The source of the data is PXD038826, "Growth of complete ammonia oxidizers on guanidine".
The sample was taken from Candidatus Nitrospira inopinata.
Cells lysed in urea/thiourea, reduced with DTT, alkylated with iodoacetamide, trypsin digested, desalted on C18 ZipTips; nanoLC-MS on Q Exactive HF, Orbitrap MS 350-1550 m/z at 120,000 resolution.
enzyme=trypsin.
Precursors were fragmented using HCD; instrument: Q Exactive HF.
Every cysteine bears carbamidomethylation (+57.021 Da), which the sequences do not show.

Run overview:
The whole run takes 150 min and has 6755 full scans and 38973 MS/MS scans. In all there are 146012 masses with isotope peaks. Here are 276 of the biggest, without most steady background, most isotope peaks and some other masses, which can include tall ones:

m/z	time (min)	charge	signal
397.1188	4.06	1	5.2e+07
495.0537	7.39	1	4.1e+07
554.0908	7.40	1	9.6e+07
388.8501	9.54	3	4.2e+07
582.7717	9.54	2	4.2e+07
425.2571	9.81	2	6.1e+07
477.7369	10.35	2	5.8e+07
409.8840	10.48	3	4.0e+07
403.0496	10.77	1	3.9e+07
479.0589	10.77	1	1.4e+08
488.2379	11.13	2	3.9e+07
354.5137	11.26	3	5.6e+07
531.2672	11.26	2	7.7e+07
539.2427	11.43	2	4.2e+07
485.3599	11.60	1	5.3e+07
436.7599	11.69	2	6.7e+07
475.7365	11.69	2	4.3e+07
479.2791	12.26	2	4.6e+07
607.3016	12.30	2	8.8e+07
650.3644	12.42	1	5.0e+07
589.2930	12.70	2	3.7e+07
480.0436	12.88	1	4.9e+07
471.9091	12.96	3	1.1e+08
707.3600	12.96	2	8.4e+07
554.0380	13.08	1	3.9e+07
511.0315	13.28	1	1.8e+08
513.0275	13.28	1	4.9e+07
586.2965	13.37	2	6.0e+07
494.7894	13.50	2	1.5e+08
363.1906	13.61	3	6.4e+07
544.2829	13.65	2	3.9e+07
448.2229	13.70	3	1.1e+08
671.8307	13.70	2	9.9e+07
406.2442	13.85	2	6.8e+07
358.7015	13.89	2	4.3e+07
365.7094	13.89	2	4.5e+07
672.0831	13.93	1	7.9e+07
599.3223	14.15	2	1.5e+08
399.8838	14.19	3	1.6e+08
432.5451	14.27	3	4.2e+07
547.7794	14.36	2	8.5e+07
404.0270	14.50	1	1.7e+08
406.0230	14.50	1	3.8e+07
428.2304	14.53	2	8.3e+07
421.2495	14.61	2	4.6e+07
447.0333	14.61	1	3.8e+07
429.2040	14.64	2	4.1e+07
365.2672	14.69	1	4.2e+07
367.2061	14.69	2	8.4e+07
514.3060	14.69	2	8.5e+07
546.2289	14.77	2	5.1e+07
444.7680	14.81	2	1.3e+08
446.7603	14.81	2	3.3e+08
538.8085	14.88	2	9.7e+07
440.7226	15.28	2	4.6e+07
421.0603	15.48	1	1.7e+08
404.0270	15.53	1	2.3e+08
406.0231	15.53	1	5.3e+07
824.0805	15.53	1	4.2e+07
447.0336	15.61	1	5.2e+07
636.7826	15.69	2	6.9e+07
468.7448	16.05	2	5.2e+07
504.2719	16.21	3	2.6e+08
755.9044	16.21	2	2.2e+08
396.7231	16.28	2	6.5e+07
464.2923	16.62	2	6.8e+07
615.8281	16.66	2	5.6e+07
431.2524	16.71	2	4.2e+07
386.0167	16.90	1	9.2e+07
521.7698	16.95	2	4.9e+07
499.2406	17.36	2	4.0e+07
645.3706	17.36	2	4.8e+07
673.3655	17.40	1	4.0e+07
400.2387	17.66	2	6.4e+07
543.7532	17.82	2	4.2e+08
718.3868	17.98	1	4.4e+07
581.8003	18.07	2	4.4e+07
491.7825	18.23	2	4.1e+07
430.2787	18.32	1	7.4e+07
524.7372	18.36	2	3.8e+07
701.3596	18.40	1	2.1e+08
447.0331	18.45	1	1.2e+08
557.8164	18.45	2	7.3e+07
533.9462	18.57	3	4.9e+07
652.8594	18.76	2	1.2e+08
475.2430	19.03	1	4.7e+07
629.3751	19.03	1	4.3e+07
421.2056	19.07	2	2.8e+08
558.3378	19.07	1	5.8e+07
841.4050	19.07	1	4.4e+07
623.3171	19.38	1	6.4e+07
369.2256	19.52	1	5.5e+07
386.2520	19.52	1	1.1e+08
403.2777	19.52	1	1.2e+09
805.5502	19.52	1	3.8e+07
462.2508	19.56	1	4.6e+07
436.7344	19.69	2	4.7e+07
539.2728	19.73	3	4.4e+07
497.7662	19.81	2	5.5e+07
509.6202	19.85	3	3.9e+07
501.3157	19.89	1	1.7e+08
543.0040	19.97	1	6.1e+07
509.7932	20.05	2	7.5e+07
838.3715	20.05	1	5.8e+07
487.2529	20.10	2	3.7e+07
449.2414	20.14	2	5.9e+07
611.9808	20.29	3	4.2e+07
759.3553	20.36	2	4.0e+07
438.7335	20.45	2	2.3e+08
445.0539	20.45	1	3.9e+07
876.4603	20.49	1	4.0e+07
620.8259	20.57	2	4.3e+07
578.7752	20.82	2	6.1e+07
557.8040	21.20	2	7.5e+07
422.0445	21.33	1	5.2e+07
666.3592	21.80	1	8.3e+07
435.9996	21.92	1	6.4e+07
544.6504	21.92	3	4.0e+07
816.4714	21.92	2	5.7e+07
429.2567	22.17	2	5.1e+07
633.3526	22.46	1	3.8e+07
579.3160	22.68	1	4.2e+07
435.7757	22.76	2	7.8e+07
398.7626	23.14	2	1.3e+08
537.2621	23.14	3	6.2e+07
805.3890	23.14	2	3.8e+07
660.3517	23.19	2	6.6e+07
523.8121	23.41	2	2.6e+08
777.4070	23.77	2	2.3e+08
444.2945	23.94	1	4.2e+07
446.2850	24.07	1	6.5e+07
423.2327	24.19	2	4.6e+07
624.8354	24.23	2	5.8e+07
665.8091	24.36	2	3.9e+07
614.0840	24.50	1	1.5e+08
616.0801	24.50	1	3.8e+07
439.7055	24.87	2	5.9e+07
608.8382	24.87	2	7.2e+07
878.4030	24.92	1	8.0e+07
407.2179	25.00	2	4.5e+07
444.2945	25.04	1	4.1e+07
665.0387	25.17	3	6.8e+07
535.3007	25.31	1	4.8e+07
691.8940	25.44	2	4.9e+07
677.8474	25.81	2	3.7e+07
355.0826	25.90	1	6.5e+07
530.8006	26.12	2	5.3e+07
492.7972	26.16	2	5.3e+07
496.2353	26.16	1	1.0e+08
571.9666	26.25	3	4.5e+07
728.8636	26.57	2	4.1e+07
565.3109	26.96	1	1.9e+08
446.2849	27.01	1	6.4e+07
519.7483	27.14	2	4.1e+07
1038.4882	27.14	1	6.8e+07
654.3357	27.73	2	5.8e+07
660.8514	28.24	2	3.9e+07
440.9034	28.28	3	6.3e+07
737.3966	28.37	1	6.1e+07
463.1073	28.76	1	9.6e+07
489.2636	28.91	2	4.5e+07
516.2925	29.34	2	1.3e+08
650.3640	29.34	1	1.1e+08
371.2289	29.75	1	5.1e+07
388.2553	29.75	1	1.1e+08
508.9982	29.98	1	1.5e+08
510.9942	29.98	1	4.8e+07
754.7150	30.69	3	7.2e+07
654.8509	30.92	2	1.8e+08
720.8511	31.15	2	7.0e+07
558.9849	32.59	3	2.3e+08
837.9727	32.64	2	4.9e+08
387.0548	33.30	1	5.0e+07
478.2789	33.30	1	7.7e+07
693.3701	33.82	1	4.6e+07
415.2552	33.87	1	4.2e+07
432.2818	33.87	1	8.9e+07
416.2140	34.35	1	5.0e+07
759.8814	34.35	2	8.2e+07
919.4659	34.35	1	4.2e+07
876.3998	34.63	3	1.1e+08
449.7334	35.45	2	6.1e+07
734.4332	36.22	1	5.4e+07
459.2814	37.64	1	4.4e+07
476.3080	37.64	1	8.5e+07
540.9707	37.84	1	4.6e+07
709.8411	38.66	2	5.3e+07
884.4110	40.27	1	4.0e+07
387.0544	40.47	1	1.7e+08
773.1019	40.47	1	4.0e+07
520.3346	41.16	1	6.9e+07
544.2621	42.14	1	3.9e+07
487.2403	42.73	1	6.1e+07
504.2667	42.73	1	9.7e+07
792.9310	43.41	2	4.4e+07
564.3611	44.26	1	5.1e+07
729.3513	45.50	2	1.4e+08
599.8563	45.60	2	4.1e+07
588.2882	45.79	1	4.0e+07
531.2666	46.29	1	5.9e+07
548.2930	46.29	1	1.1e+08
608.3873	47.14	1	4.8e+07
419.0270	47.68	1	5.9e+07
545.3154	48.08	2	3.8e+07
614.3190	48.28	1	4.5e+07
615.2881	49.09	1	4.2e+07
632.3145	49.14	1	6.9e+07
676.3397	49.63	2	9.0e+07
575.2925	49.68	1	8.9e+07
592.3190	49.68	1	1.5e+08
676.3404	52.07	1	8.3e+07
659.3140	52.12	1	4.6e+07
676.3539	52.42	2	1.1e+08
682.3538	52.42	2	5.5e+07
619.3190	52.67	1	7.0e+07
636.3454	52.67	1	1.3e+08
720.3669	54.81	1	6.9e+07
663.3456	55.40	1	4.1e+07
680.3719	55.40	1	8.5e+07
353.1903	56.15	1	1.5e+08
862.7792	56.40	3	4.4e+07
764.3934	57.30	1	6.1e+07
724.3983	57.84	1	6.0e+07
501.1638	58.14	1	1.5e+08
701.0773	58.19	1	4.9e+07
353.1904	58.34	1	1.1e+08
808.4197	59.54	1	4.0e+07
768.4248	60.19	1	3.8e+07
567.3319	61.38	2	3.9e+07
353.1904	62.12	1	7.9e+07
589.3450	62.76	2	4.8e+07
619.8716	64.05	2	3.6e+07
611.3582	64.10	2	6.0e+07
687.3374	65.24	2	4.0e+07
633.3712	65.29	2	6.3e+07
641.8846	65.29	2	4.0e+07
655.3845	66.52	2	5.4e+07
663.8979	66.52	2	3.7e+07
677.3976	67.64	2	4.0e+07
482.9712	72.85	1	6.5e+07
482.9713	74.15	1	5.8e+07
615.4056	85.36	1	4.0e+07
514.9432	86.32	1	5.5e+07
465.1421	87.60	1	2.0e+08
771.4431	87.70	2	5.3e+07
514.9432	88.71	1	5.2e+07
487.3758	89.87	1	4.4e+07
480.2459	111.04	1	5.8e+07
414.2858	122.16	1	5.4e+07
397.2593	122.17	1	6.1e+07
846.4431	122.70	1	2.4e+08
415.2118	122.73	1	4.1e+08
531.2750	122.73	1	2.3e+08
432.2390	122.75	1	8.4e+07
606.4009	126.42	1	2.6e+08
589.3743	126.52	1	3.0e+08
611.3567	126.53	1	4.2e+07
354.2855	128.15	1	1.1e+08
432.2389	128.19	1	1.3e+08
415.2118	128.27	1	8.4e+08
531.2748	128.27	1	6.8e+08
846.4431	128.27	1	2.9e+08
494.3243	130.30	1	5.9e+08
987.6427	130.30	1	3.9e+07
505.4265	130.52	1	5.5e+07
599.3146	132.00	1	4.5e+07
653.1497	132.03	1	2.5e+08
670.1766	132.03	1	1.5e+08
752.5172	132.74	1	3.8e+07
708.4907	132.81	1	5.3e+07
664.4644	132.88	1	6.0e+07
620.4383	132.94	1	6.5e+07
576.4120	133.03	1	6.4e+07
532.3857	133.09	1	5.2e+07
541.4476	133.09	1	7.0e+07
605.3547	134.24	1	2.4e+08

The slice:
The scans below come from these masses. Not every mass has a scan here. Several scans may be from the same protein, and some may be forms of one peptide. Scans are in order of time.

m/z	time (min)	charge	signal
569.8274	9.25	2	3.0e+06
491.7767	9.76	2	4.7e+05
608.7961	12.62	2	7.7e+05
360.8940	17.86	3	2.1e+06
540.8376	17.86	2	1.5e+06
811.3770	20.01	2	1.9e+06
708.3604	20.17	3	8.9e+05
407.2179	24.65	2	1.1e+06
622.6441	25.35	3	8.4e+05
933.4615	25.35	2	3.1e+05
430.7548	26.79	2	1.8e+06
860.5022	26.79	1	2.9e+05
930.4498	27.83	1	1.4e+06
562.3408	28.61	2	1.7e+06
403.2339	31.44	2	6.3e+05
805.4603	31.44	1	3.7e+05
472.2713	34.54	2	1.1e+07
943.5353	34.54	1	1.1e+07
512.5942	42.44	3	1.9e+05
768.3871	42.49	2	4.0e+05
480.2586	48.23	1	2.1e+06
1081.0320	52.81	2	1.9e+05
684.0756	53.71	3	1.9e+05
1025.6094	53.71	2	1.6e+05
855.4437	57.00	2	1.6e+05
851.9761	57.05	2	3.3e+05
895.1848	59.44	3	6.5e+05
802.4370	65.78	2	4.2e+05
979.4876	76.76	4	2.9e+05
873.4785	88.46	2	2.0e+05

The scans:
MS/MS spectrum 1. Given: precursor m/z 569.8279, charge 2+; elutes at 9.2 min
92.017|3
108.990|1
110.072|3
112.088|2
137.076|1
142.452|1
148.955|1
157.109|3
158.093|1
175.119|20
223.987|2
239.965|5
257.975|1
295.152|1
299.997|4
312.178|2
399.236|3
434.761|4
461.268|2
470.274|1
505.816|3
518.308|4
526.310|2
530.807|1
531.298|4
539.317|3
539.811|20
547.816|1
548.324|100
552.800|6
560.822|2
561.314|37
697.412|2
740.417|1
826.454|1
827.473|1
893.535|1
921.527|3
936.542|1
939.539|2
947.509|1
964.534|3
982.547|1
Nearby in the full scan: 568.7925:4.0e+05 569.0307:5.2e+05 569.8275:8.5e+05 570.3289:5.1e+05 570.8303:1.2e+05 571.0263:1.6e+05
Sequences that fit:
  [Carbamyl]-RIEKGVTHR, 65%
  RIEK[Carbamyl]GVTHR, 15%
Source protein: Outer membrane protein assembly factor BamE domain-containing protein (NITINOP_0862, A0A0S4KR56, Candidatus Nitrospira), if the peptide is right
Fragment ions (first sequence):
110.072 → imm. H
112.088 → imm. R-NH3
157.109 → y1-H2O+
158.093 → y1-NH3+
175.119 → y1+
295.152 → y2-NH3+
312.178 → y2+
461.268 → y8-H2O++
470.274 → y8++
560.822 → precursor-H2O++
561.314 → precursor-NH3++
697.412 → y6+
826.454 → y7+
827.473 → b7+
921.527 → y8-H2O+
936.542 → a8+
939.539 → y8+
947.509 → b8-NH3+
964.534 → b8+

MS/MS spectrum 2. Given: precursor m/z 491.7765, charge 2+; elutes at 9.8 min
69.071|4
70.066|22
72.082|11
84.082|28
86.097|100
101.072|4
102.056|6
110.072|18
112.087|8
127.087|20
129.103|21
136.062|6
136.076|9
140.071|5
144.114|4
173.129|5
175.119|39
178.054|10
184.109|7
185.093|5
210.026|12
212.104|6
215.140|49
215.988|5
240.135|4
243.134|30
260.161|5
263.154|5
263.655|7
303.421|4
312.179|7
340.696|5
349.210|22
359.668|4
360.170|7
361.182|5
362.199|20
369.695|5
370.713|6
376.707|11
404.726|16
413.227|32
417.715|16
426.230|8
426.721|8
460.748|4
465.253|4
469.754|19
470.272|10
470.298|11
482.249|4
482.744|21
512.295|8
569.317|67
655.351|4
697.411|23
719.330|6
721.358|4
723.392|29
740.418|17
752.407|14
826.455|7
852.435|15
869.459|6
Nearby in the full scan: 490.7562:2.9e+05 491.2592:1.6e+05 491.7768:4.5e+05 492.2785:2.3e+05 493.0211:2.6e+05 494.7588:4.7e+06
Sequences that fit:
  IEK[Carbamyl]GVTHR, 90%
Source protein: Outer membrane protein assembly factor BamE domain-containing protein (NITINOP_0862, A0A0S4KR56, Candidatus Nitrospira)
Fragment ions:
72.082 → imm. V
86.097 → imm. L/I
102.056 → imm. E
110.072 → imm. H
112.087 → imm. R-NH3
175.119 → y1+
215.140 → a2+
243.134 → b2+
312.179 → y2+
362.199 → y6-NH3++
370.713 → y6++
413.227 → y3+
426.230 → y7-H2O++
426.721 → y7-NH3++
512.295 → y4+
569.317 → y5+
723.392 → y6-NH3+
740.418 → y6+
852.435 → y7-NH3+
869.459 → y7+

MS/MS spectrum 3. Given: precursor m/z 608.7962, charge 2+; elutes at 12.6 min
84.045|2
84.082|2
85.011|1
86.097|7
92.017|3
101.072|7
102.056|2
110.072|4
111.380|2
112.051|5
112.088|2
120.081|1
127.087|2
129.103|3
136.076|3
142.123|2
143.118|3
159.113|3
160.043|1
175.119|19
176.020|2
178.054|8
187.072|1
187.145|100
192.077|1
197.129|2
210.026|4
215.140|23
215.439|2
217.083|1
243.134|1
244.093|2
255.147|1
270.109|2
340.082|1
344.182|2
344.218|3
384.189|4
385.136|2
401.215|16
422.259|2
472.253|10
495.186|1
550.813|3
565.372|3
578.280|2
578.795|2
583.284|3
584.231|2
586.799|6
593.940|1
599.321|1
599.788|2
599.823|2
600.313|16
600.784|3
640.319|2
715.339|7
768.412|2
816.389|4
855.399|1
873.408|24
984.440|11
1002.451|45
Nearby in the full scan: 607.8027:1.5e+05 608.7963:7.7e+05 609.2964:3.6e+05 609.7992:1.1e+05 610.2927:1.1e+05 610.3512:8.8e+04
Sequences that fit:
  TIEGTDQAPER, 99%
Source protein: TPM domain-containing protein (NITINOP_1457, A0A0S4KT19, Candidatus Nitrospira)
Fragment ions:
84.045 → imm. E-H2O
86.097 → imm. L/I
101.072 → imm. Q
102.056 → imm. E
112.088 → imm. R-NH3
175.119 → y1+
187.072 → int. EG
187.145 → a2+
197.129 → b2-H2O+
215.140 → b2+
217.083 → int. TD
243.134 → int. IE
244.093 → int. DQ
344.182 → b3+
384.189 → y3-NH3+
401.215 → y3+
472.253 → y4+
583.284 → y5-NH3+
599.788 → precursor-H2O++
600.313 → y5+
715.339 → y6+
855.399 → y8-H2O+
873.408 → y8+
984.440 → y9-H2O+
1002.451 → y9+

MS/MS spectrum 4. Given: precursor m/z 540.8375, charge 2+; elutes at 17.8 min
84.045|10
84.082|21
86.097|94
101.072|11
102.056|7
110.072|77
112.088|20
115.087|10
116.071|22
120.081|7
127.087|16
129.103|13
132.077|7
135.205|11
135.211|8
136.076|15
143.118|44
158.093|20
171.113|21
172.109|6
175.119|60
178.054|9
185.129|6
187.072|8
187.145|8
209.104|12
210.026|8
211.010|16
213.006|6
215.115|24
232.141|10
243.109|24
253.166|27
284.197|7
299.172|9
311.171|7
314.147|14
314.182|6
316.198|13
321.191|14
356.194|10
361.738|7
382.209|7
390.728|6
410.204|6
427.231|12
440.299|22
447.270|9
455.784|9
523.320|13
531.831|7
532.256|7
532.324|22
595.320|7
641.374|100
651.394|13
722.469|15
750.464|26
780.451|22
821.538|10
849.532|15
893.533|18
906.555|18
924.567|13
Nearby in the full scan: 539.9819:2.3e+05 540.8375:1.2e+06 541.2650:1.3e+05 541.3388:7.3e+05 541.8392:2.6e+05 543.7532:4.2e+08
Sequences that fit:
  GIIRPNVVGR, 99%
Source protein: Putative Surface antigen D15 (NITINOP_1575, A0A0S4KVN6, Candidatus Nitrospira)
Fragment ions:
86.097 → imm. L/I
112.088 → imm. R-NH3
143.118 → a2+
158.093 → y1-NH3+
171.113 → b2+
175.119 → y1+
215.115 → y2-NH3+
232.141 → y2+
284.197 → b3+
311.171 → int. PNV
314.182 → y3-NH3+
321.191 → y6++
390.728 → y7-NH3++
440.299 → b4+
447.270 → y8-NH3++
455.784 → y8++
531.831 → precursor-H2O++
532.324 → precursor-NH3++
641.374 → y6+
651.394 → b6+
722.469 → a7+
750.464 → b7+
780.451 → y7-NH3+
821.538 → a8+
849.532 → b8+
893.533 → y8-NH3+
906.555 → b9+

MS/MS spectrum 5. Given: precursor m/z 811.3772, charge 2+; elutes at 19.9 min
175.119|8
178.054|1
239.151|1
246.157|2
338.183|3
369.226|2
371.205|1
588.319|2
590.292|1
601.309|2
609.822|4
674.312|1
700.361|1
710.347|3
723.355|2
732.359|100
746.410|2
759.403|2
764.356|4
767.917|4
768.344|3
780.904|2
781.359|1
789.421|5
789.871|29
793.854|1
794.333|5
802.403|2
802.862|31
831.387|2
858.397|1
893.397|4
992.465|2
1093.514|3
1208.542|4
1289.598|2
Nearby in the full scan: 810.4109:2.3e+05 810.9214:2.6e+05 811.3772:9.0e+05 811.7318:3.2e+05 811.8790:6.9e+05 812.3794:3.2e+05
Sequences that fit:
  [Carbamyl]-DVRDTVESSGGATER, 85%
Source protein: DUF255 domain-containing protein (NITINOP_2315, A0A0S4KSG6, Candidatus Nitrospira)
Fragment ions:
175.119 → y1+
371.205 → int. VRD
590.292 → y6+
674.312 → y13-NH3++
723.355 → y14-H2O++
732.359 → y14++
764.356 → y8+
802.862 → precursor-NH3++
858.397 → b7+
893.397 → y9+
992.465 → y10+
1093.514 → y11+
1208.542 → y12+

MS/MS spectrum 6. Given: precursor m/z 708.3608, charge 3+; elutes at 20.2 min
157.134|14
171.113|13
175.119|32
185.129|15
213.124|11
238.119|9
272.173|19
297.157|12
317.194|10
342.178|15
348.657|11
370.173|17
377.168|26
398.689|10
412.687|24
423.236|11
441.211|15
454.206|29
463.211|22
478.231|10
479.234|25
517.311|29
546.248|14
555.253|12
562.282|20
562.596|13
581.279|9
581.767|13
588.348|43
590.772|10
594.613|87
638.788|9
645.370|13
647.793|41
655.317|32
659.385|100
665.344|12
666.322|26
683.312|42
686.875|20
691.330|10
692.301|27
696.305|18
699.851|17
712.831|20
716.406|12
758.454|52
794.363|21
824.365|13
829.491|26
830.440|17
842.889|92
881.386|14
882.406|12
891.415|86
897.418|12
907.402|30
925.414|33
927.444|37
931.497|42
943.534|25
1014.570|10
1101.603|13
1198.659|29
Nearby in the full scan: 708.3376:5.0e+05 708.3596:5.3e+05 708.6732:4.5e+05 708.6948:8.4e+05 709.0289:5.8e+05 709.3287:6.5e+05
Sequences that fit:
  TREGHDGATPSANAVAASALAR, 99%
Source protein: DUF255 domain-containing protein (NITINOP_2315, A0A0S4KSG6, Candidatus Nitrospira)
Fragment ions:
157.134 → int. AL-CO
171.113 → int. AV
175.119 → y1+
185.129 → int. AL
348.657 → b6++
370.173 → b3-NH3+
377.168 → b7++
412.687 → b8++
441.211 → int. PSANA
454.206 → b9-H2O++
463.211 → b9++
517.311 → y5+
546.248 → b11-H2O++
555.253 → b11++
581.279 → b5+
581.767 → b12-H2O++
588.348 → y6+
590.772 → b12++
638.788 → b13-H2O++
647.793 → b13++
659.385 → y7+
683.312 → b14++
696.305 → b6+
758.454 → y8+
824.365 → b8+
829.491 → y9+
897.418 → a9+
907.402 → b9-H2O+
925.414 → b9+
943.534 → y10+
1014.570 → y11+
1101.603 → y12+
1198.659 → y13+

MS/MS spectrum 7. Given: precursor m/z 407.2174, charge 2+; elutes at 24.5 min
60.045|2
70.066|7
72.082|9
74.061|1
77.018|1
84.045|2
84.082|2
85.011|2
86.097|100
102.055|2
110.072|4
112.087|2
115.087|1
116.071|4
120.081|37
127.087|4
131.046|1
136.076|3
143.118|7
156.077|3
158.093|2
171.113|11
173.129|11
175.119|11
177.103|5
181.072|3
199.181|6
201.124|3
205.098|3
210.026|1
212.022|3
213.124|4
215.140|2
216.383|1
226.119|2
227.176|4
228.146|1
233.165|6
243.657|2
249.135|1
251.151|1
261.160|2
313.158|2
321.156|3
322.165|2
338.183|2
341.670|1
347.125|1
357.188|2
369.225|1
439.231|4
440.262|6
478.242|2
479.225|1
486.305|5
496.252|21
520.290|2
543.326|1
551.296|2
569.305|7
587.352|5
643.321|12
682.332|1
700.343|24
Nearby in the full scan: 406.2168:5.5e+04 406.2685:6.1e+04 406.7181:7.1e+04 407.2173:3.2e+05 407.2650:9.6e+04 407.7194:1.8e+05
Sequences that fit:
  LGFGTYR, 99%
Source protein: DUF255 domain-containing protein (NITINOP_2315, A0A0S4KSG6, Candidatus Nitrospira)
Fragment ions:
74.061 → imm. T
86.097 → imm. L/I
112.087 → imm. R-NH3
120.081 → imm. F
136.076 → imm. Y
143.118 → a2+
158.093 → y1-NH3+
171.113 → b2+
175.119 → y1+
177.103 → int. GF-CO
205.098 → int. GF
313.158 → y5-H2O++
321.156 → y2-NH3+
322.165 → y5++
338.183 → y2+
341.670 → y6-H2O++
439.231 → y3+
478.242 → y4-H2O+
479.225 → y4-NH3+
496.252 → y4+
643.321 → y5+
682.332 → y6-H2O+
700.343 → y6+

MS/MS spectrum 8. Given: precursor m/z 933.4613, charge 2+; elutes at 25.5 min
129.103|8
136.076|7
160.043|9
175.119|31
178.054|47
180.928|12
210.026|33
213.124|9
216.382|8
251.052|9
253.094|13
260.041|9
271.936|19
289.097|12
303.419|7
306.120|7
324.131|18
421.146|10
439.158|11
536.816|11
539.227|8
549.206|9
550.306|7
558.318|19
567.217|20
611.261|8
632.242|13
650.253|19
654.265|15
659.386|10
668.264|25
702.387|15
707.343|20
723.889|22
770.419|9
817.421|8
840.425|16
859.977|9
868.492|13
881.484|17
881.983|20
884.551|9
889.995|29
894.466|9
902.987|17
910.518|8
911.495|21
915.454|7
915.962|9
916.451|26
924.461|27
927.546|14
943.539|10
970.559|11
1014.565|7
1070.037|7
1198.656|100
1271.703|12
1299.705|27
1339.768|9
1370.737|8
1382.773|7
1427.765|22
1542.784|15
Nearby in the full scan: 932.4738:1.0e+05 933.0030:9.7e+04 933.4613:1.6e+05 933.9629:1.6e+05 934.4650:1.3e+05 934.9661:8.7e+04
Against scan 6, this peptide measures about 257.15 Da lighter. Shared peaks include scan 6's y1+, y7+, y10+, y11+ and y13+. Shifted by that mass: scan 6's b5+ to 324.131 (b3+ here), b6+ to 439.158 (b4+ here), b8+ to 567.217 (b6+ here), b9+ to 668.264 (b7+ here).
Sequences that fit:
  EGHDGATPSANAVAASALAR, 99%
Source protein: DUF255 domain-containing protein (NITINOP_2315, A0A0S4KSG6, Candidatus Nitrospira)
Fragment ions:
175.119 → y1+
306.120 → b3-H2O+
324.131 → b3+
421.146 → b4-H2O+
439.158 → b4+
549.206 → b6-H2O+
567.217 → b6+
650.253 → b7-H2O+
659.386 → y7+
668.264 → b7+
840.425 → y18++
924.461 → precursor-H2O++
943.539 → y10+
1014.565 → y11+
1198.656 → y13+
1299.705 → y14+
1370.737 → y15+
1427.765 → y16+
1542.784 → y17+

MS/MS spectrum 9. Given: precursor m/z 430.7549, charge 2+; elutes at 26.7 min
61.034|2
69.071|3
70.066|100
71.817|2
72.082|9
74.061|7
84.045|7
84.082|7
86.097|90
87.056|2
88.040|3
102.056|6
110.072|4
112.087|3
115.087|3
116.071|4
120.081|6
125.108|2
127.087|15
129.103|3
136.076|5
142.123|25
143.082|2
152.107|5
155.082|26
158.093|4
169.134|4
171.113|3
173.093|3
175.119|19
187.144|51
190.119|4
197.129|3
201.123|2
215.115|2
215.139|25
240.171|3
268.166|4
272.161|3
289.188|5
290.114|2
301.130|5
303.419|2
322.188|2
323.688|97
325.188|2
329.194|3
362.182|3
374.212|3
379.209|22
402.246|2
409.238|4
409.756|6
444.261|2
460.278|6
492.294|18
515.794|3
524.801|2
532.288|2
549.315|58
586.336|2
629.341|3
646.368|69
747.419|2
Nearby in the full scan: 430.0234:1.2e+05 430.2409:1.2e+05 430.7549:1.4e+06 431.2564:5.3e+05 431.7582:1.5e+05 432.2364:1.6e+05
Sequences that fit:
  ITPGIGFR, 99%
Source protein: Putative Surface antigen D15 (NITINOP_1575, A0A0S4KVN6, Candidatus Nitrospira)
Fragment ions:
70.066 → imm. P
74.061 → imm. T
86.097 → imm. L/I
112.087 → imm. R-NH3
120.081 → imm. F
127.087 → int. PG-CO
155.082 → int. PG
158.093 → y1-NH3+
171.113 → int. GI
175.119 → y1+
187.144 → a2+
197.129 → b2-H2O+
215.139 → b2+
268.166 → int. PGI
322.188 → y2+
323.688 → y6++
325.188 → int. PGIG
362.182 → y3-NH3+
374.212 → y7++
379.209 → y3+
492.294 → y4+
532.288 → y5-NH3+
549.315 → y5+
629.341 → y6-NH3+
646.368 → y6+
747.419 → y7+

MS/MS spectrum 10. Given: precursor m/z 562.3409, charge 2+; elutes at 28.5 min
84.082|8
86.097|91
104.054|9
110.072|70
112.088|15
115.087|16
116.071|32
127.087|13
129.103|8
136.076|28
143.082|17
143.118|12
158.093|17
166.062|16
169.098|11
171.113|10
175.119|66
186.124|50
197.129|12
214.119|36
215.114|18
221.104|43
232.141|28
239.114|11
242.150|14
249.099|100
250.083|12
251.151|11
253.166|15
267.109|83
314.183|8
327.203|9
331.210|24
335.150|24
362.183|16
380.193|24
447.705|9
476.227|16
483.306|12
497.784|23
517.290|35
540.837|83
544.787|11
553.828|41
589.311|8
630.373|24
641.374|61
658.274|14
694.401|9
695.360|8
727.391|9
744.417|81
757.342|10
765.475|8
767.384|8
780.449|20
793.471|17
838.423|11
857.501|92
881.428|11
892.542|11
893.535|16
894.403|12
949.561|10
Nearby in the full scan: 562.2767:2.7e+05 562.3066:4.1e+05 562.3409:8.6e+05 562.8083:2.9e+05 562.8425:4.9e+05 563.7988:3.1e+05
Compared with scan 4, the neutral mass is about 43.01 Da heavier. Recurring here: scan 4's y1+, y2+ and y6+. Shifted by that mass: scan 4's b2+ to 214.119, b3+ to 327.203, b4+ to 483.306, b6+ to 694.401, b7+ to 793.471.
Sequences that fit:
  [Carbamyl]-GIIRPNVVGR, 85%
Source protein: Putative Surface antigen D15 (NITINOP_1575, A0A0S4KVN6, Candidatus Nitrospira)
Fragment ions:
86.097 → imm. L/I
112.088 → imm. R-NH3
158.093 → y1-NH3+
175.119 → y1+
186.124 → a2+
214.119 → b2+
215.114 → y2-NH3+
232.141 → y2+
314.183 → y3-NH3+
327.203 → b3+
331.210 → y3+
483.306 → b4+
553.828 → precursor-NH3++
641.374 → y6+
694.401 → b6+
765.475 → a7+
780.449 → y7-NH3+
793.471 → b7+
892.542 → b8+
893.535 → y8-NH3+
949.561 → b9+

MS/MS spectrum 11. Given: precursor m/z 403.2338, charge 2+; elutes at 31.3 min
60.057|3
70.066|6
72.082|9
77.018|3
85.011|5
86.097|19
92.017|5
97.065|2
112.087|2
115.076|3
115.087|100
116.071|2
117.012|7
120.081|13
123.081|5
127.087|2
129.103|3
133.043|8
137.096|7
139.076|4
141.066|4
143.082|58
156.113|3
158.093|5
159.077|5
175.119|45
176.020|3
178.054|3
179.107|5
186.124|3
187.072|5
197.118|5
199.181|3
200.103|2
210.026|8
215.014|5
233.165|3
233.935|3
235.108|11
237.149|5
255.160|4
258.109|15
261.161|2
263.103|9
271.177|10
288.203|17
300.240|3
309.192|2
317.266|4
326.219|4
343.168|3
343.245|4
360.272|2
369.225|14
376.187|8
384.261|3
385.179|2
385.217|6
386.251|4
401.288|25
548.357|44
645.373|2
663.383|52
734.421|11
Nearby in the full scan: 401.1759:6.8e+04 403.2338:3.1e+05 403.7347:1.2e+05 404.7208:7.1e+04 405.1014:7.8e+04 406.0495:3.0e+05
Sequences that fit:
  AADFLLR, 99%
Source protein: DUF255 domain-containing protein (NITINOP_2315, A0A0S4KSG6, Candidatus Nitrospira)
Fragment ions:
86.097 → imm. L/I
112.087 → imm. R-NH3
115.087 → a2+
120.081 → imm. F
143.082 → b2+
158.093 → y1-NH3+
159.077 → int. AD-CO
175.119 → y1+
187.072 → int. AD
233.165 → int. FL-CO
235.108 → int. DF-CO
258.109 → b3+
261.161 → int. FL
263.103 → int. DF
271.177 → y2-NH3+
288.203 → y2+
376.187 → int. DFL
384.261 → y3-NH3+
401.288 → y3+
548.357 → y4+
645.373 → y5-H2O+
663.383 → y5+
734.421 → y6+

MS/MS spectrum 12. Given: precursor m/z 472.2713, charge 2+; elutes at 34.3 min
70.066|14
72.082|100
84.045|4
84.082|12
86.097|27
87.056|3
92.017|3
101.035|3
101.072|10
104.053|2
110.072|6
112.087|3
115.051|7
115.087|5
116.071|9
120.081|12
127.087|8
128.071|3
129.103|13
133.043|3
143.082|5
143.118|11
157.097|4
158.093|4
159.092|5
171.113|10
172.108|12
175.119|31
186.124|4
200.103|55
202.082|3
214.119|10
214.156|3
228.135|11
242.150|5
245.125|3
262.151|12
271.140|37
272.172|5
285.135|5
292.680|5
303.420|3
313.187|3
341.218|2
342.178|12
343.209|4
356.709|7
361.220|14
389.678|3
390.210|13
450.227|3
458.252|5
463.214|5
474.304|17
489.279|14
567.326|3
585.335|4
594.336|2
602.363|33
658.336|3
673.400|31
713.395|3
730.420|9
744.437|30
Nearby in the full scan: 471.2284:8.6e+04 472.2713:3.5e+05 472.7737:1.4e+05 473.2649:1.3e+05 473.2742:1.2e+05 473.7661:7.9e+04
Sequences that fit:
  [Carbamyl]-AVQLVSQR, 85%
Source protein: DUF255 domain-containing protein (NITINOP_2315, A0A0S4KSG6, Candidatus Nitrospira)
Fragment ions:
72.082 → imm. V
84.045 → imm. Q-NH3
86.097 → imm. L/I
87.056 → a1+
101.072 → imm. Q
112.087 → imm. R-NH3
115.051 → b1+
158.093 → y1-NH3+
175.119 → y1+
186.124 → a2+
214.119 → b2+
214.156 → int. QL-CO
228.135 → int. VQ
242.150 → int. QL
292.680 → y5-H2O++
341.218 → int. VQL
342.178 → b3+
356.709 → y6-H2O++
390.210 → y3+
489.279 → y4+
585.335 → y5-NH3+
602.363 → y5+
713.395 → y6-NH3+
730.420 → y6+

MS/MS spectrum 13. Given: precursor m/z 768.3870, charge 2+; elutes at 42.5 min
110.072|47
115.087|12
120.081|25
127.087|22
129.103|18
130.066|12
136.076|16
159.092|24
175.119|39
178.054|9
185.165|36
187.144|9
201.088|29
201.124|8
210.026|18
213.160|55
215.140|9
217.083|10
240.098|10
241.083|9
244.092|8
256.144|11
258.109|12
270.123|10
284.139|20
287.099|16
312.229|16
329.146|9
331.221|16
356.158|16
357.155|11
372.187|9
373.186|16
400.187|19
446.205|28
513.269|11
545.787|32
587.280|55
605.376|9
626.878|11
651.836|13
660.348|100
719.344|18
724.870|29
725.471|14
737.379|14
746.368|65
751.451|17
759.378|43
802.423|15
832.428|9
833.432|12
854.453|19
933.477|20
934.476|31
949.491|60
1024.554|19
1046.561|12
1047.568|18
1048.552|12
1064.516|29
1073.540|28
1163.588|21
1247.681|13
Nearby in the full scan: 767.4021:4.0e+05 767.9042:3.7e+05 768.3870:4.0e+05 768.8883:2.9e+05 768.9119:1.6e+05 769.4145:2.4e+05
Sequences that fit:
  TDRVDFSLRPWGS, 99%
Source protein: Outer membrane protein assembly factor BamE domain-containing protein (NITINOP_0862, A0A0S4KR56, Candidatus Nitrospira)
Fragment ions:
120.081 → imm. F
159.092 → imm. W
217.083 → b2+
356.158 → b3-NH3+
373.186 → b3+
446.205 → y4+
545.787 → b9++
587.280 → b5+
651.836 → y11-NH3++
660.348 → y11++
759.378 → precursor-H2O++
802.423 → y7+
949.491 → y8+
1064.516 → y9+
1073.540 → b9-NH3+
1163.588 → y10+

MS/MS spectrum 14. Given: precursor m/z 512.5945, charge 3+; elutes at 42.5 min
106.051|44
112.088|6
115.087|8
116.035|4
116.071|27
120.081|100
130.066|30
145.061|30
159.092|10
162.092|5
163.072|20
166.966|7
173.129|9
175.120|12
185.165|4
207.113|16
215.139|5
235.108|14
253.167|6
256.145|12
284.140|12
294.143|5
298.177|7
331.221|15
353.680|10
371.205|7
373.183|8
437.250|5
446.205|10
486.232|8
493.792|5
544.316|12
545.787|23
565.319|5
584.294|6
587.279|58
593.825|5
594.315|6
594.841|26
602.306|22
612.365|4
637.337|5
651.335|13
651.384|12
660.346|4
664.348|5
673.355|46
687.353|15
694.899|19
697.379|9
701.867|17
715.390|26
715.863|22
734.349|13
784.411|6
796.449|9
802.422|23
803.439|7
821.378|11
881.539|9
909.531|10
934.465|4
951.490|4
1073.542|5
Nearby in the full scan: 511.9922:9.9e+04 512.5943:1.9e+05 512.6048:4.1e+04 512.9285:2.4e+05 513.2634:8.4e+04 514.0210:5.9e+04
The same neutral mass as scan 13, in a different charge state and at about the same time. Shared peaks include that scan's b3+, b5+, b9++, y4+, y7+ and y11++.
Sequences that fit:
  TDRVDFSLRPWGS, 99%
Source protein: Outer membrane protein assembly factor BamE domain-containing protein (NITINOP_0862, A0A0S4KR56, Candidatus Nitrospira)
Fragment ions:
106.051 → y1+
112.088 → imm. R-NH3
120.081 → imm. F
145.061 → y2-H2O+
159.092 → imm. W
163.072 → y2+
207.113 → int. FS-CO
235.108 → int. FS
256.145 → int. PW-CO
284.140 → int. PW
294.143 → b5++
371.205 → int. DRV
373.183 → b3+
446.205 → y4+
486.232 → int. DRVD
545.787 → b9++
584.294 → y5-H2O+
587.279 → b5+
594.315 → b10++
602.306 → y5+
660.346 → y11++
687.353 → b11++
697.379 → y6-H2O+
715.390 → y6+
715.863 → b12++
734.349 → b6+
784.411 → y7-H2O+
802.422 → y7+
821.378 → b7+
934.465 → b8+
1073.542 → b9-NH3+

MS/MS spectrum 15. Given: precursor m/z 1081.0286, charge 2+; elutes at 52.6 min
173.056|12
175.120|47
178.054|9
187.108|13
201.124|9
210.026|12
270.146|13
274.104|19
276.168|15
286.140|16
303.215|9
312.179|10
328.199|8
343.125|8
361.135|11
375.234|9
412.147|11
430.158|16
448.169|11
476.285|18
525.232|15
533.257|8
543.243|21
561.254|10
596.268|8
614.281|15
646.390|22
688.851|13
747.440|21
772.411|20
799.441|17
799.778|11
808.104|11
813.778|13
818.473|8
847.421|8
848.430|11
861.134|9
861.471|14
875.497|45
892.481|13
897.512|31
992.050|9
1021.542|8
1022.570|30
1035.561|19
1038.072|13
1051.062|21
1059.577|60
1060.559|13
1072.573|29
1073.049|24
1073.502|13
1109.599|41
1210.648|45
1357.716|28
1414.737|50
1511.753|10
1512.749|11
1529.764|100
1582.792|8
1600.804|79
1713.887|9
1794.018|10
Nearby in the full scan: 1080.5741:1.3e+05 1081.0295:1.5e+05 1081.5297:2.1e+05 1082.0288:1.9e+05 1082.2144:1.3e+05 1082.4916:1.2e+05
Sequences that fit:
  TGDSSLAN[Deamidated]GFTSFGATGLTVTR, 99%
Source protein: DUF255 domain-containing protein (NITINOP_2315, A0A0S4KSG6, Candidatus Nitrospira)
Fragment ions:
173.056 → int. GD
175.120 → y1+
201.124 → int. SL
274.104 → b3+
276.168 → y2+
343.125 → b4-H2O+
361.135 → b4+
375.234 → y3+
430.158 → b5-H2O+
448.169 → b5+
476.285 → y4+
533.257 → a6+
543.243 → b6-H2O+
561.254 → b6+
614.281 → b7-H2O+
646.390 → y6+
747.440 → y7+
818.473 → y8+
875.497 → y9+
1022.570 → y10+
1109.599 → y11+
1210.648 → y12+
1357.716 → y13+
1414.737 → y14+
1511.753 → y15-H2O+
1512.749 → y15-NH3+
1529.764 → y15+
1582.792 → y16-H2O+
1600.804 → y16+
1713.887 → y17+

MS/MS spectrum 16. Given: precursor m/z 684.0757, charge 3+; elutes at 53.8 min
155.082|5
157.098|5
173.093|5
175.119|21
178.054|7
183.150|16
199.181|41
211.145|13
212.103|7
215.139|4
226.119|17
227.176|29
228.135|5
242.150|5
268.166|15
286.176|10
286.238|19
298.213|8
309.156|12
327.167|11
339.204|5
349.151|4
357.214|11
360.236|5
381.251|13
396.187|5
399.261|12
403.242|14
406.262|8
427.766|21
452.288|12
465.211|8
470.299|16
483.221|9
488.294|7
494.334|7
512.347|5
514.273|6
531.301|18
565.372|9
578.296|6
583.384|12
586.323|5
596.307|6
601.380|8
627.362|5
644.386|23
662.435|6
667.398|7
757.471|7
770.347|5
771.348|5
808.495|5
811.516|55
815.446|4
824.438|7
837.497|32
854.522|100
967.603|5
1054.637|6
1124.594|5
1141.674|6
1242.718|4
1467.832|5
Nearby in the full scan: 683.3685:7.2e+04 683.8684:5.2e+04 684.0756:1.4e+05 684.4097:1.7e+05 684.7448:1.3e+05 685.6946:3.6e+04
Sequences that fit:
  IIATLAPGATSSLPLLQGK[Carbamyl]R, 90%
Source protein: DUF255 domain-containing protein (NITINOP_2315, A0A0S4KSG6, Candidatus Nitrospira)
Fragment ions:
155.082 → int. PG
173.093 → int. AT
175.119 → y1+
183.150 → int. LP-CO
199.181 → a2+
211.145 → int. LP
215.139 → int. TL
226.119 → int. APG
227.176 → b2+
242.150 → int. LQ
268.166 → int. IAT-H2O
286.176 → int. IAT
298.213 → b3+
327.167 → int. PGAT
339.204 → int. LAPG
357.214 → int. ATLA
381.251 → b4-H2O+
399.261 → b4+
403.242 → y3+
427.766 → y7++
452.288 → int. PLLQ
494.334 → b5-H2O+
512.347 → b5+
514.273 → y4-NH3+
531.301 → y4+
565.372 → b6-H2O+
583.384 → b6+
627.362 → y5-NH3+
644.386 → y5+
757.471 → y6+
808.495 → b9+
837.497 → y7-NH3+
854.522 → y7+
967.603 → y8+
1054.637 → y9+
1141.674 → y10+
1242.718 → y11+
1467.832 → y14+

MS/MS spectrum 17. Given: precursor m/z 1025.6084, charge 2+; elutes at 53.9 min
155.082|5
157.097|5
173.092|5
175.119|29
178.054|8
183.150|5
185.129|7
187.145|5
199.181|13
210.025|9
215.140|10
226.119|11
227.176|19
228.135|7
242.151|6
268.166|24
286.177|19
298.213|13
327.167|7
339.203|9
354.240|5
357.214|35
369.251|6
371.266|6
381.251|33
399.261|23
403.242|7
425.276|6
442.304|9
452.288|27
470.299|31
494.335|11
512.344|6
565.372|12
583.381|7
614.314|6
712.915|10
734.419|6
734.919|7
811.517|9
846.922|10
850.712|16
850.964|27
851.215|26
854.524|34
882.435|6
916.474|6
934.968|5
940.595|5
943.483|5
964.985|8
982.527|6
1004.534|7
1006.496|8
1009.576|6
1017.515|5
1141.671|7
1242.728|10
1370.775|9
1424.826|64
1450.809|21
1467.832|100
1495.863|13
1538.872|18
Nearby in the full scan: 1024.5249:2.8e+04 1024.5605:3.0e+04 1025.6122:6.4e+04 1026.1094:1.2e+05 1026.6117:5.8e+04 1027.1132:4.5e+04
The same neutral mass as scan 16, at another charge and at about the same time. The peaks in common include scan 16's b5+, b6+, y1+, y3+, y7+, y10+, y11+ and y14+.
Sequences that fit:
  IIATLAPGATSSLPLLQGK[Carbamyl]R, 90%
Source protein: DUF255 domain-containing protein (NITINOP_2315, A0A0S4KSG6, Candidatus Nitrospira)
Fragment ions:
155.082 → int. PG
173.092 → int. AT
175.119 → y1+
185.129 → int. IA
187.145 → int. TL-CO
199.181 → a2+
215.140 → int. TL
226.119 → int. APG
227.176 → b2+
242.151 → int. LQ
268.166 → int. IAT-H2O
286.177 → int. IAT
298.213 → b3+
327.167 → int. PGAT
339.203 → int. LAPG
357.214 → int. ATLA
371.266 → a4+
381.251 → b4-H2O+
399.261 → b4+
403.242 → y3+
452.288 → int. PLLQ
494.335 → b5-H2O+
512.344 → b5+
565.372 → b6-H2O+
583.381 → b6+
734.419 → y14++
734.919 → y14++ 13C
854.524 → y7+
1141.671 → y10+
1242.728 → y11+
1370.775 → y13+
1450.809 → y14-NH3+
1467.832 → y14+
1538.872 → y15+

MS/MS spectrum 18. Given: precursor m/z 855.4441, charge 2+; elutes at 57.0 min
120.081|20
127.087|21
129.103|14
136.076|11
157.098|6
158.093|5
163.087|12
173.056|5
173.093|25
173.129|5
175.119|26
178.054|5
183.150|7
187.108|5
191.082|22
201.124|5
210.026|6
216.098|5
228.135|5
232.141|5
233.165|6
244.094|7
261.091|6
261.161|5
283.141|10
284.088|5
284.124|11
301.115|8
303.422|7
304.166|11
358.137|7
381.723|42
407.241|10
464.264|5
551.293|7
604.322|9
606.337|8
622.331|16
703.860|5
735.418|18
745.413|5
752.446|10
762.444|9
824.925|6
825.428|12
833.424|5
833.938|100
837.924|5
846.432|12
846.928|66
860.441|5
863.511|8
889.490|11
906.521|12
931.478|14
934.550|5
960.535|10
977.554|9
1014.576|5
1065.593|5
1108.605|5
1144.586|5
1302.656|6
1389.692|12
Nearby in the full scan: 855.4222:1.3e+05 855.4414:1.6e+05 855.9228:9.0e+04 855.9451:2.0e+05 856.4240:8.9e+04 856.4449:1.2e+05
Sequences that fit: no reliable match

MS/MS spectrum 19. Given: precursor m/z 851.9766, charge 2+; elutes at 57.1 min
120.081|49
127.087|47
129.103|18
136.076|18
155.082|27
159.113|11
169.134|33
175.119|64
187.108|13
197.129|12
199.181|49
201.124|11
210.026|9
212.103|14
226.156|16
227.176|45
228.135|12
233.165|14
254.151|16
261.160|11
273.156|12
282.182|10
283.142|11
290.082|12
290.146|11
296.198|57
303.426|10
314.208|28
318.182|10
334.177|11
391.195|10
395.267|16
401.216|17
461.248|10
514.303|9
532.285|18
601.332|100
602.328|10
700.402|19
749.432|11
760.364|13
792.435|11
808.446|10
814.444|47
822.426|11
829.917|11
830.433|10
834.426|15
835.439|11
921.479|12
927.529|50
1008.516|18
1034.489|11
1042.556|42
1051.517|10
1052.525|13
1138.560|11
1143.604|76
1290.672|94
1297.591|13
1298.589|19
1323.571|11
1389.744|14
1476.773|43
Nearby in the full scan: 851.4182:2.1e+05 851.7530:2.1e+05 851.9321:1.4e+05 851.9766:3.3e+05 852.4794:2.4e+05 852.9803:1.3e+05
Sequences that fit:
  ILSVFTDINVPISER, 99%
Source protein: Na+-translocating membrane potential-generating system MpsC domain-containing protein (NITINOP_0836, A0A0S4KMZ9, Candidatus Nitrospira)
Fragment ions:
120.081 → imm. F
159.113 → int. SV-CO
169.134 → int. VP-CO
175.119 → y1+
187.108 → int. SV
197.129 → int. VP
199.181 → a2+
201.124 → int. LS
227.176 → b2+
228.135 → int. IN
296.198 → b3-H2O+
314.208 → b3+
334.177 → int. SVF
391.195 → y3+
395.267 → b4-H2O+
601.332 → y5+
700.402 → y6+
814.444 → y7+
927.529 → y8+
1042.556 → y9+
1143.604 → y10+
1290.672 → y11+
1389.744 → y12+
1476.773 → y13+

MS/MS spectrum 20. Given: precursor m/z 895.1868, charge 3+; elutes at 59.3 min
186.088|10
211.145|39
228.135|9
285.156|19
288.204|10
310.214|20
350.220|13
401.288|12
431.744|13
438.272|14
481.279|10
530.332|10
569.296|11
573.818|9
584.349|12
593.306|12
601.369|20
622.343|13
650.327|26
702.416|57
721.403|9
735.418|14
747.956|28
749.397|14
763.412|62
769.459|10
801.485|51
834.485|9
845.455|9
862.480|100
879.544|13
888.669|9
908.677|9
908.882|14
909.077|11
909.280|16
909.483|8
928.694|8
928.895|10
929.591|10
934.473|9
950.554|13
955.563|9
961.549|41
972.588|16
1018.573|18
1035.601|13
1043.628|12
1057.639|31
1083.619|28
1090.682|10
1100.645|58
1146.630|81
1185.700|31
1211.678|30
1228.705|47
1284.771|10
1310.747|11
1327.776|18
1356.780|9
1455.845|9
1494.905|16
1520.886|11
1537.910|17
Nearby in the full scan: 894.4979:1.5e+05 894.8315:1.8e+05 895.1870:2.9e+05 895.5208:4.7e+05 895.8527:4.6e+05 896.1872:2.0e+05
Sequences that fit: no peptide assigned

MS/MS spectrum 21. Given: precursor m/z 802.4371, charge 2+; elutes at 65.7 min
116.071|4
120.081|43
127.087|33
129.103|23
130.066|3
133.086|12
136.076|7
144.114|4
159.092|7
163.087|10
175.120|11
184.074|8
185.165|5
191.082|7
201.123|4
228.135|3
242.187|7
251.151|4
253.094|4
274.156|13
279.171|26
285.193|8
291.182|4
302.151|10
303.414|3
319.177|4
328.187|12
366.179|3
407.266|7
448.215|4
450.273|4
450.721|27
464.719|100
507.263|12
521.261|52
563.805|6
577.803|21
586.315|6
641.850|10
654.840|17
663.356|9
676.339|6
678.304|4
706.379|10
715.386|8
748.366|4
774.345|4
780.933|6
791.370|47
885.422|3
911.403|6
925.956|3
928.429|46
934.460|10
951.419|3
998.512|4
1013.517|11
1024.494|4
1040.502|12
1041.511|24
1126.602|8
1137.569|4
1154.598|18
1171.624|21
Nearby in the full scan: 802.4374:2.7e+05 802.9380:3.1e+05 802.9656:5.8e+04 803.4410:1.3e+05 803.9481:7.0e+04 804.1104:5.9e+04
Sequences that fit: no confident match

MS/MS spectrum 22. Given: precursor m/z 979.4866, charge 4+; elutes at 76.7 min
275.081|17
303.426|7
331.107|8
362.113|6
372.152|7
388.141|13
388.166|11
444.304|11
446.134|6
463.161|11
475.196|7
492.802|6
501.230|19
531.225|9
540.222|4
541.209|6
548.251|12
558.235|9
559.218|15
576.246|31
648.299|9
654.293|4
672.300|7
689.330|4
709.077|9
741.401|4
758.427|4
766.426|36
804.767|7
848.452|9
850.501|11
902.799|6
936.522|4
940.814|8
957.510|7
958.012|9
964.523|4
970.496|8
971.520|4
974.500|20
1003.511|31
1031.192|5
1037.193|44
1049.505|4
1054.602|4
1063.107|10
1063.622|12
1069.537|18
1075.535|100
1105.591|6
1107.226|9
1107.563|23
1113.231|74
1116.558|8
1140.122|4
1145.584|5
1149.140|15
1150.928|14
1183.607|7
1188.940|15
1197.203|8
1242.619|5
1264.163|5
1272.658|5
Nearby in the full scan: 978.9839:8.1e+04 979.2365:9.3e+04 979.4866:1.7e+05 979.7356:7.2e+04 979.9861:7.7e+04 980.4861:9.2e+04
Sequences that fit:
  TSCNLIDTSTNYMDGDSERLVGSVLAELIAAGDLRR picked at isotope +2, 85%
Source protein: DUF255 domain-containing protein (NITINOP_2315, A0A0S4KSG6, Candidatus Nitrospira)
Fragment ions:
275.081 → int. CN
331.107 → b3-H2O+
362.113 → int. SCN
388.166 → int. CNL
444.304 → y3+
446.134 → b4-NH3+
463.161 → b4+
475.196 → int. SCNL
492.802 → y9++
548.251 → a5+
558.235 → b5-H2O+
559.218 → b5-NH3+
576.246 → b5+
672.300 → b6-NH3+
689.330 → b6+
709.077 → y20+++
741.401 → y7-NH3+
758.427 → y7+
766.426 → y22+++
804.767 → y23+++
848.452 → y24+++
902.799 → y25+++
940.814 → y26+++
974.500 → y27+++
1003.511 → y28+++
1037.193 → y29+++
1054.602 → y20-NH3++
1063.107 → y20++
1075.535 → y30+++
1113.231 → y31+++
1140.122 → y22-H2O++
1149.140 → y22++
1150.928 → y32+++
1188.940 → y33+++

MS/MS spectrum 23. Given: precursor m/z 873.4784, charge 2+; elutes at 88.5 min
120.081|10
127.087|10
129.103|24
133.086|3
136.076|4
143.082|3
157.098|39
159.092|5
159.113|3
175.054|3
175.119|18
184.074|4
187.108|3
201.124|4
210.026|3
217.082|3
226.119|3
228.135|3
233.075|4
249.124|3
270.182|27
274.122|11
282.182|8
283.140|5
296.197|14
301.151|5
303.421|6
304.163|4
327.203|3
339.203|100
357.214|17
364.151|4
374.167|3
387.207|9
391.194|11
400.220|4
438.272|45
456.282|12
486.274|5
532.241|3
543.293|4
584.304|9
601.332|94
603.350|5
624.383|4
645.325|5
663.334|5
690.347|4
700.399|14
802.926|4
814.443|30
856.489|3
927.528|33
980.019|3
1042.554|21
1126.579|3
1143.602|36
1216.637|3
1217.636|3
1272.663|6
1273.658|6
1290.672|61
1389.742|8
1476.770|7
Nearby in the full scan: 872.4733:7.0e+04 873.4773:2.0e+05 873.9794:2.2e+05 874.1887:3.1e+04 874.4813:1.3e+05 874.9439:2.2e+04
Compared with scan 19, the neutral mass is about 43.00 Da heavier. The peaks in common include scan 19's y6+, y7+, y8+, y9+, y10+, y11+, y12+ and y13+. Moved by the same mass: scan 19's b2+ to 270.182, b3+ to 357.214.
Sequences that fit:
  [Carbamyl]-ILSVFTDINVPISER, 90%
Source protein: Na+-translocating membrane potential-generating system MpsC domain-containing protein (NITINOP_0836, A0A0S4KMZ9, Candidatus Nitrospira)
Fragment ions:
120.081 → imm. F
129.103 → a1+
157.098 → b1+
159.113 → int. SV-CO
175.119 → y1+
187.108 → int. SV
201.124 → int. LS
217.082 → int. TD
228.135 → int. IN
249.124 → int. FT
270.182 → b2+
304.163 → y2+
327.203 → int. INV
339.203 → b3-H2O+
357.214 → b3+
364.151 → int. FTD
374.167 → y3-NH3+
391.194 → y3+
438.272 → b4-H2O+
456.282 → b4+
584.304 → y5-NH3+
601.332 → y5+
603.350 → b5+
700.399 → y6+
814.443 → y7+
927.528 → y8+
1042.554 → y9+
1126.579 → y10-NH3+
1143.602 → y10+
1272.663 → y11-H2O+
1273.658 → y11-H2O+ 13C
1290.672 → y11+
1389.742 → y12+
1476.770 → y13+

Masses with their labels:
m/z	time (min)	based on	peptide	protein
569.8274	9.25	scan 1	[Carbamyl]-RIEKGVTHR (uncertain)	Outer membrane protein assembly factor BamE domain-containing protein (A0A0S4KR56), if the peptide is right
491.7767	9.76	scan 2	IEK[Carbamyl]GVTHR	Outer membrane protein assembly factor BamE domain-containing protein (A0A0S4KR56)
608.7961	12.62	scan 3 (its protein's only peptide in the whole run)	TIEGTDQAPER	TPM domain-containing protein (A0A0S4KT19) (rests on one peptide)
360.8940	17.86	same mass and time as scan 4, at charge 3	GIIRPNVVGR	Putative Surface antigen D15 (A0A0S4KVN6)
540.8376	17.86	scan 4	GIIRPNVVGR	Putative Surface antigen D15 (A0A0S4KVN6)
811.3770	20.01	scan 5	[Carbamyl]-DVRDTVESSGGATER	DUF255 domain-containing protein (A0A0S4KSG6)
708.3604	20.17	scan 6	TREGHDGATPSANAVAASALAR	DUF255 domain-containing protein (A0A0S4KSG6)
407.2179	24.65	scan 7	LGFGTYR	DUF255 domain-containing protein (A0A0S4KSG6)
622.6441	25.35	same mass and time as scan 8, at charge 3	EGHDGATPSANAVAASALAR	DUF255 domain-containing protein (A0A0S4KSG6)
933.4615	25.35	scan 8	EGHDGATPSANAVAASALAR	DUF255 domain-containing protein (A0A0S4KSG6)
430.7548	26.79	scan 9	ITPGIGFR	Putative Surface antigen D15 (A0A0S4KVN6)
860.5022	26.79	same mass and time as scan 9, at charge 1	ITPGIGFR	Putative Surface antigen D15 (A0A0S4KVN6)
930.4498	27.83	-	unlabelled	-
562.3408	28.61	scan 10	[Carbamyl]-GIIRPNVVGR	Putative Surface antigen D15 (A0A0S4KVN6)
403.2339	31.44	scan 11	AADFLLR	DUF255 domain-containing protein (A0A0S4KSG6)
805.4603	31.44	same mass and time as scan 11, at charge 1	AADFLLR	DUF255 domain-containing protein (A0A0S4KSG6)
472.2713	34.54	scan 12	[Carbamyl]-AVQLVSQR	DUF255 domain-containing protein (A0A0S4KSG6)
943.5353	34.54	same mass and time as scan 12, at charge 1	[Carbamyl]-AVQLVSQR	DUF255 domain-containing protein (A0A0S4KSG6)
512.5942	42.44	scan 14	TDRVDFSLRPWGS	Outer membrane protein assembly factor BamE domain-containing protein (A0A0S4KR56)
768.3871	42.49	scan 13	TDRVDFSLRPWGS	Outer membrane protein assembly factor BamE domain-containing protein (A0A0S4KR56)
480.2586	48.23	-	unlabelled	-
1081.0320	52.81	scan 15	TGDSSLAN[Deamidated]GFTSFGATGLTVTR	DUF255 domain-containing protein (A0A0S4KSG6)
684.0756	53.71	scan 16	IIATLAPGATSSLPLLQGK[Carbamyl]R	DUF255 domain-containing protein (A0A0S4KSG6)
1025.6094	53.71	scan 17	IIATLAPGATSSLPLLQGK[Carbamyl]R	DUF255 domain-containing protein (A0A0S4KSG6)
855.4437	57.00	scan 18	unlabelled	-
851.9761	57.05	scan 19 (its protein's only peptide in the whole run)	ILSVFTDINVPISER	Na+-translocating membrane potential-generating system MpsC domain-containing protein (A0A0S4KMZ9) (rests on one peptide)
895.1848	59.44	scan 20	unlabelled	-
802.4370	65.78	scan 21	unlabelled	-
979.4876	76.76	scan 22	TSCNLIDTSTNYMDGDSERLVGSVLAELIAAGDLRR picked at isotope +2	DUF255 domain-containing protein (A0A0S4KSG6)
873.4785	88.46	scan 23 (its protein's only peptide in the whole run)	[Carbamyl]-ILSVFTDINVPISER	Na+-translocating membrane potential-generating system MpsC domain-containing protein (A0A0S4KMZ9) (rests on one peptide)

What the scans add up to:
- Scans 2, 13 and 14: 2 peptides of Outer membrane protein assembly factor BamE domain-containing protein (NITINOP_0862, A0A0S4KR56, Candidatus Nitrospira). These scans cover residues 39-46 and 116-128 of its 128 residues. Scan 1 may belong here too.
- Scans 4, 9 and 10: 2 peptides of Putative Surface antigen D15 (NITINOP_1575, A0A0S4KVN6, Candidatus Nitrospira). These scans cover residues 363-380 of its 400 residues.
- Scans 5, 6, 7, 8, 11, 12, 15, 16, 17 and 22: 9 peptides of DUF255 domain-containing protein (NITINOP_2315, A0A0S4KSG6, Candidatus Nitrospira). These scans cover residues 450-456, 539-560, 636-655, 680-694, 727-755, 773-808 and 1105-1112 of its 1226 residues.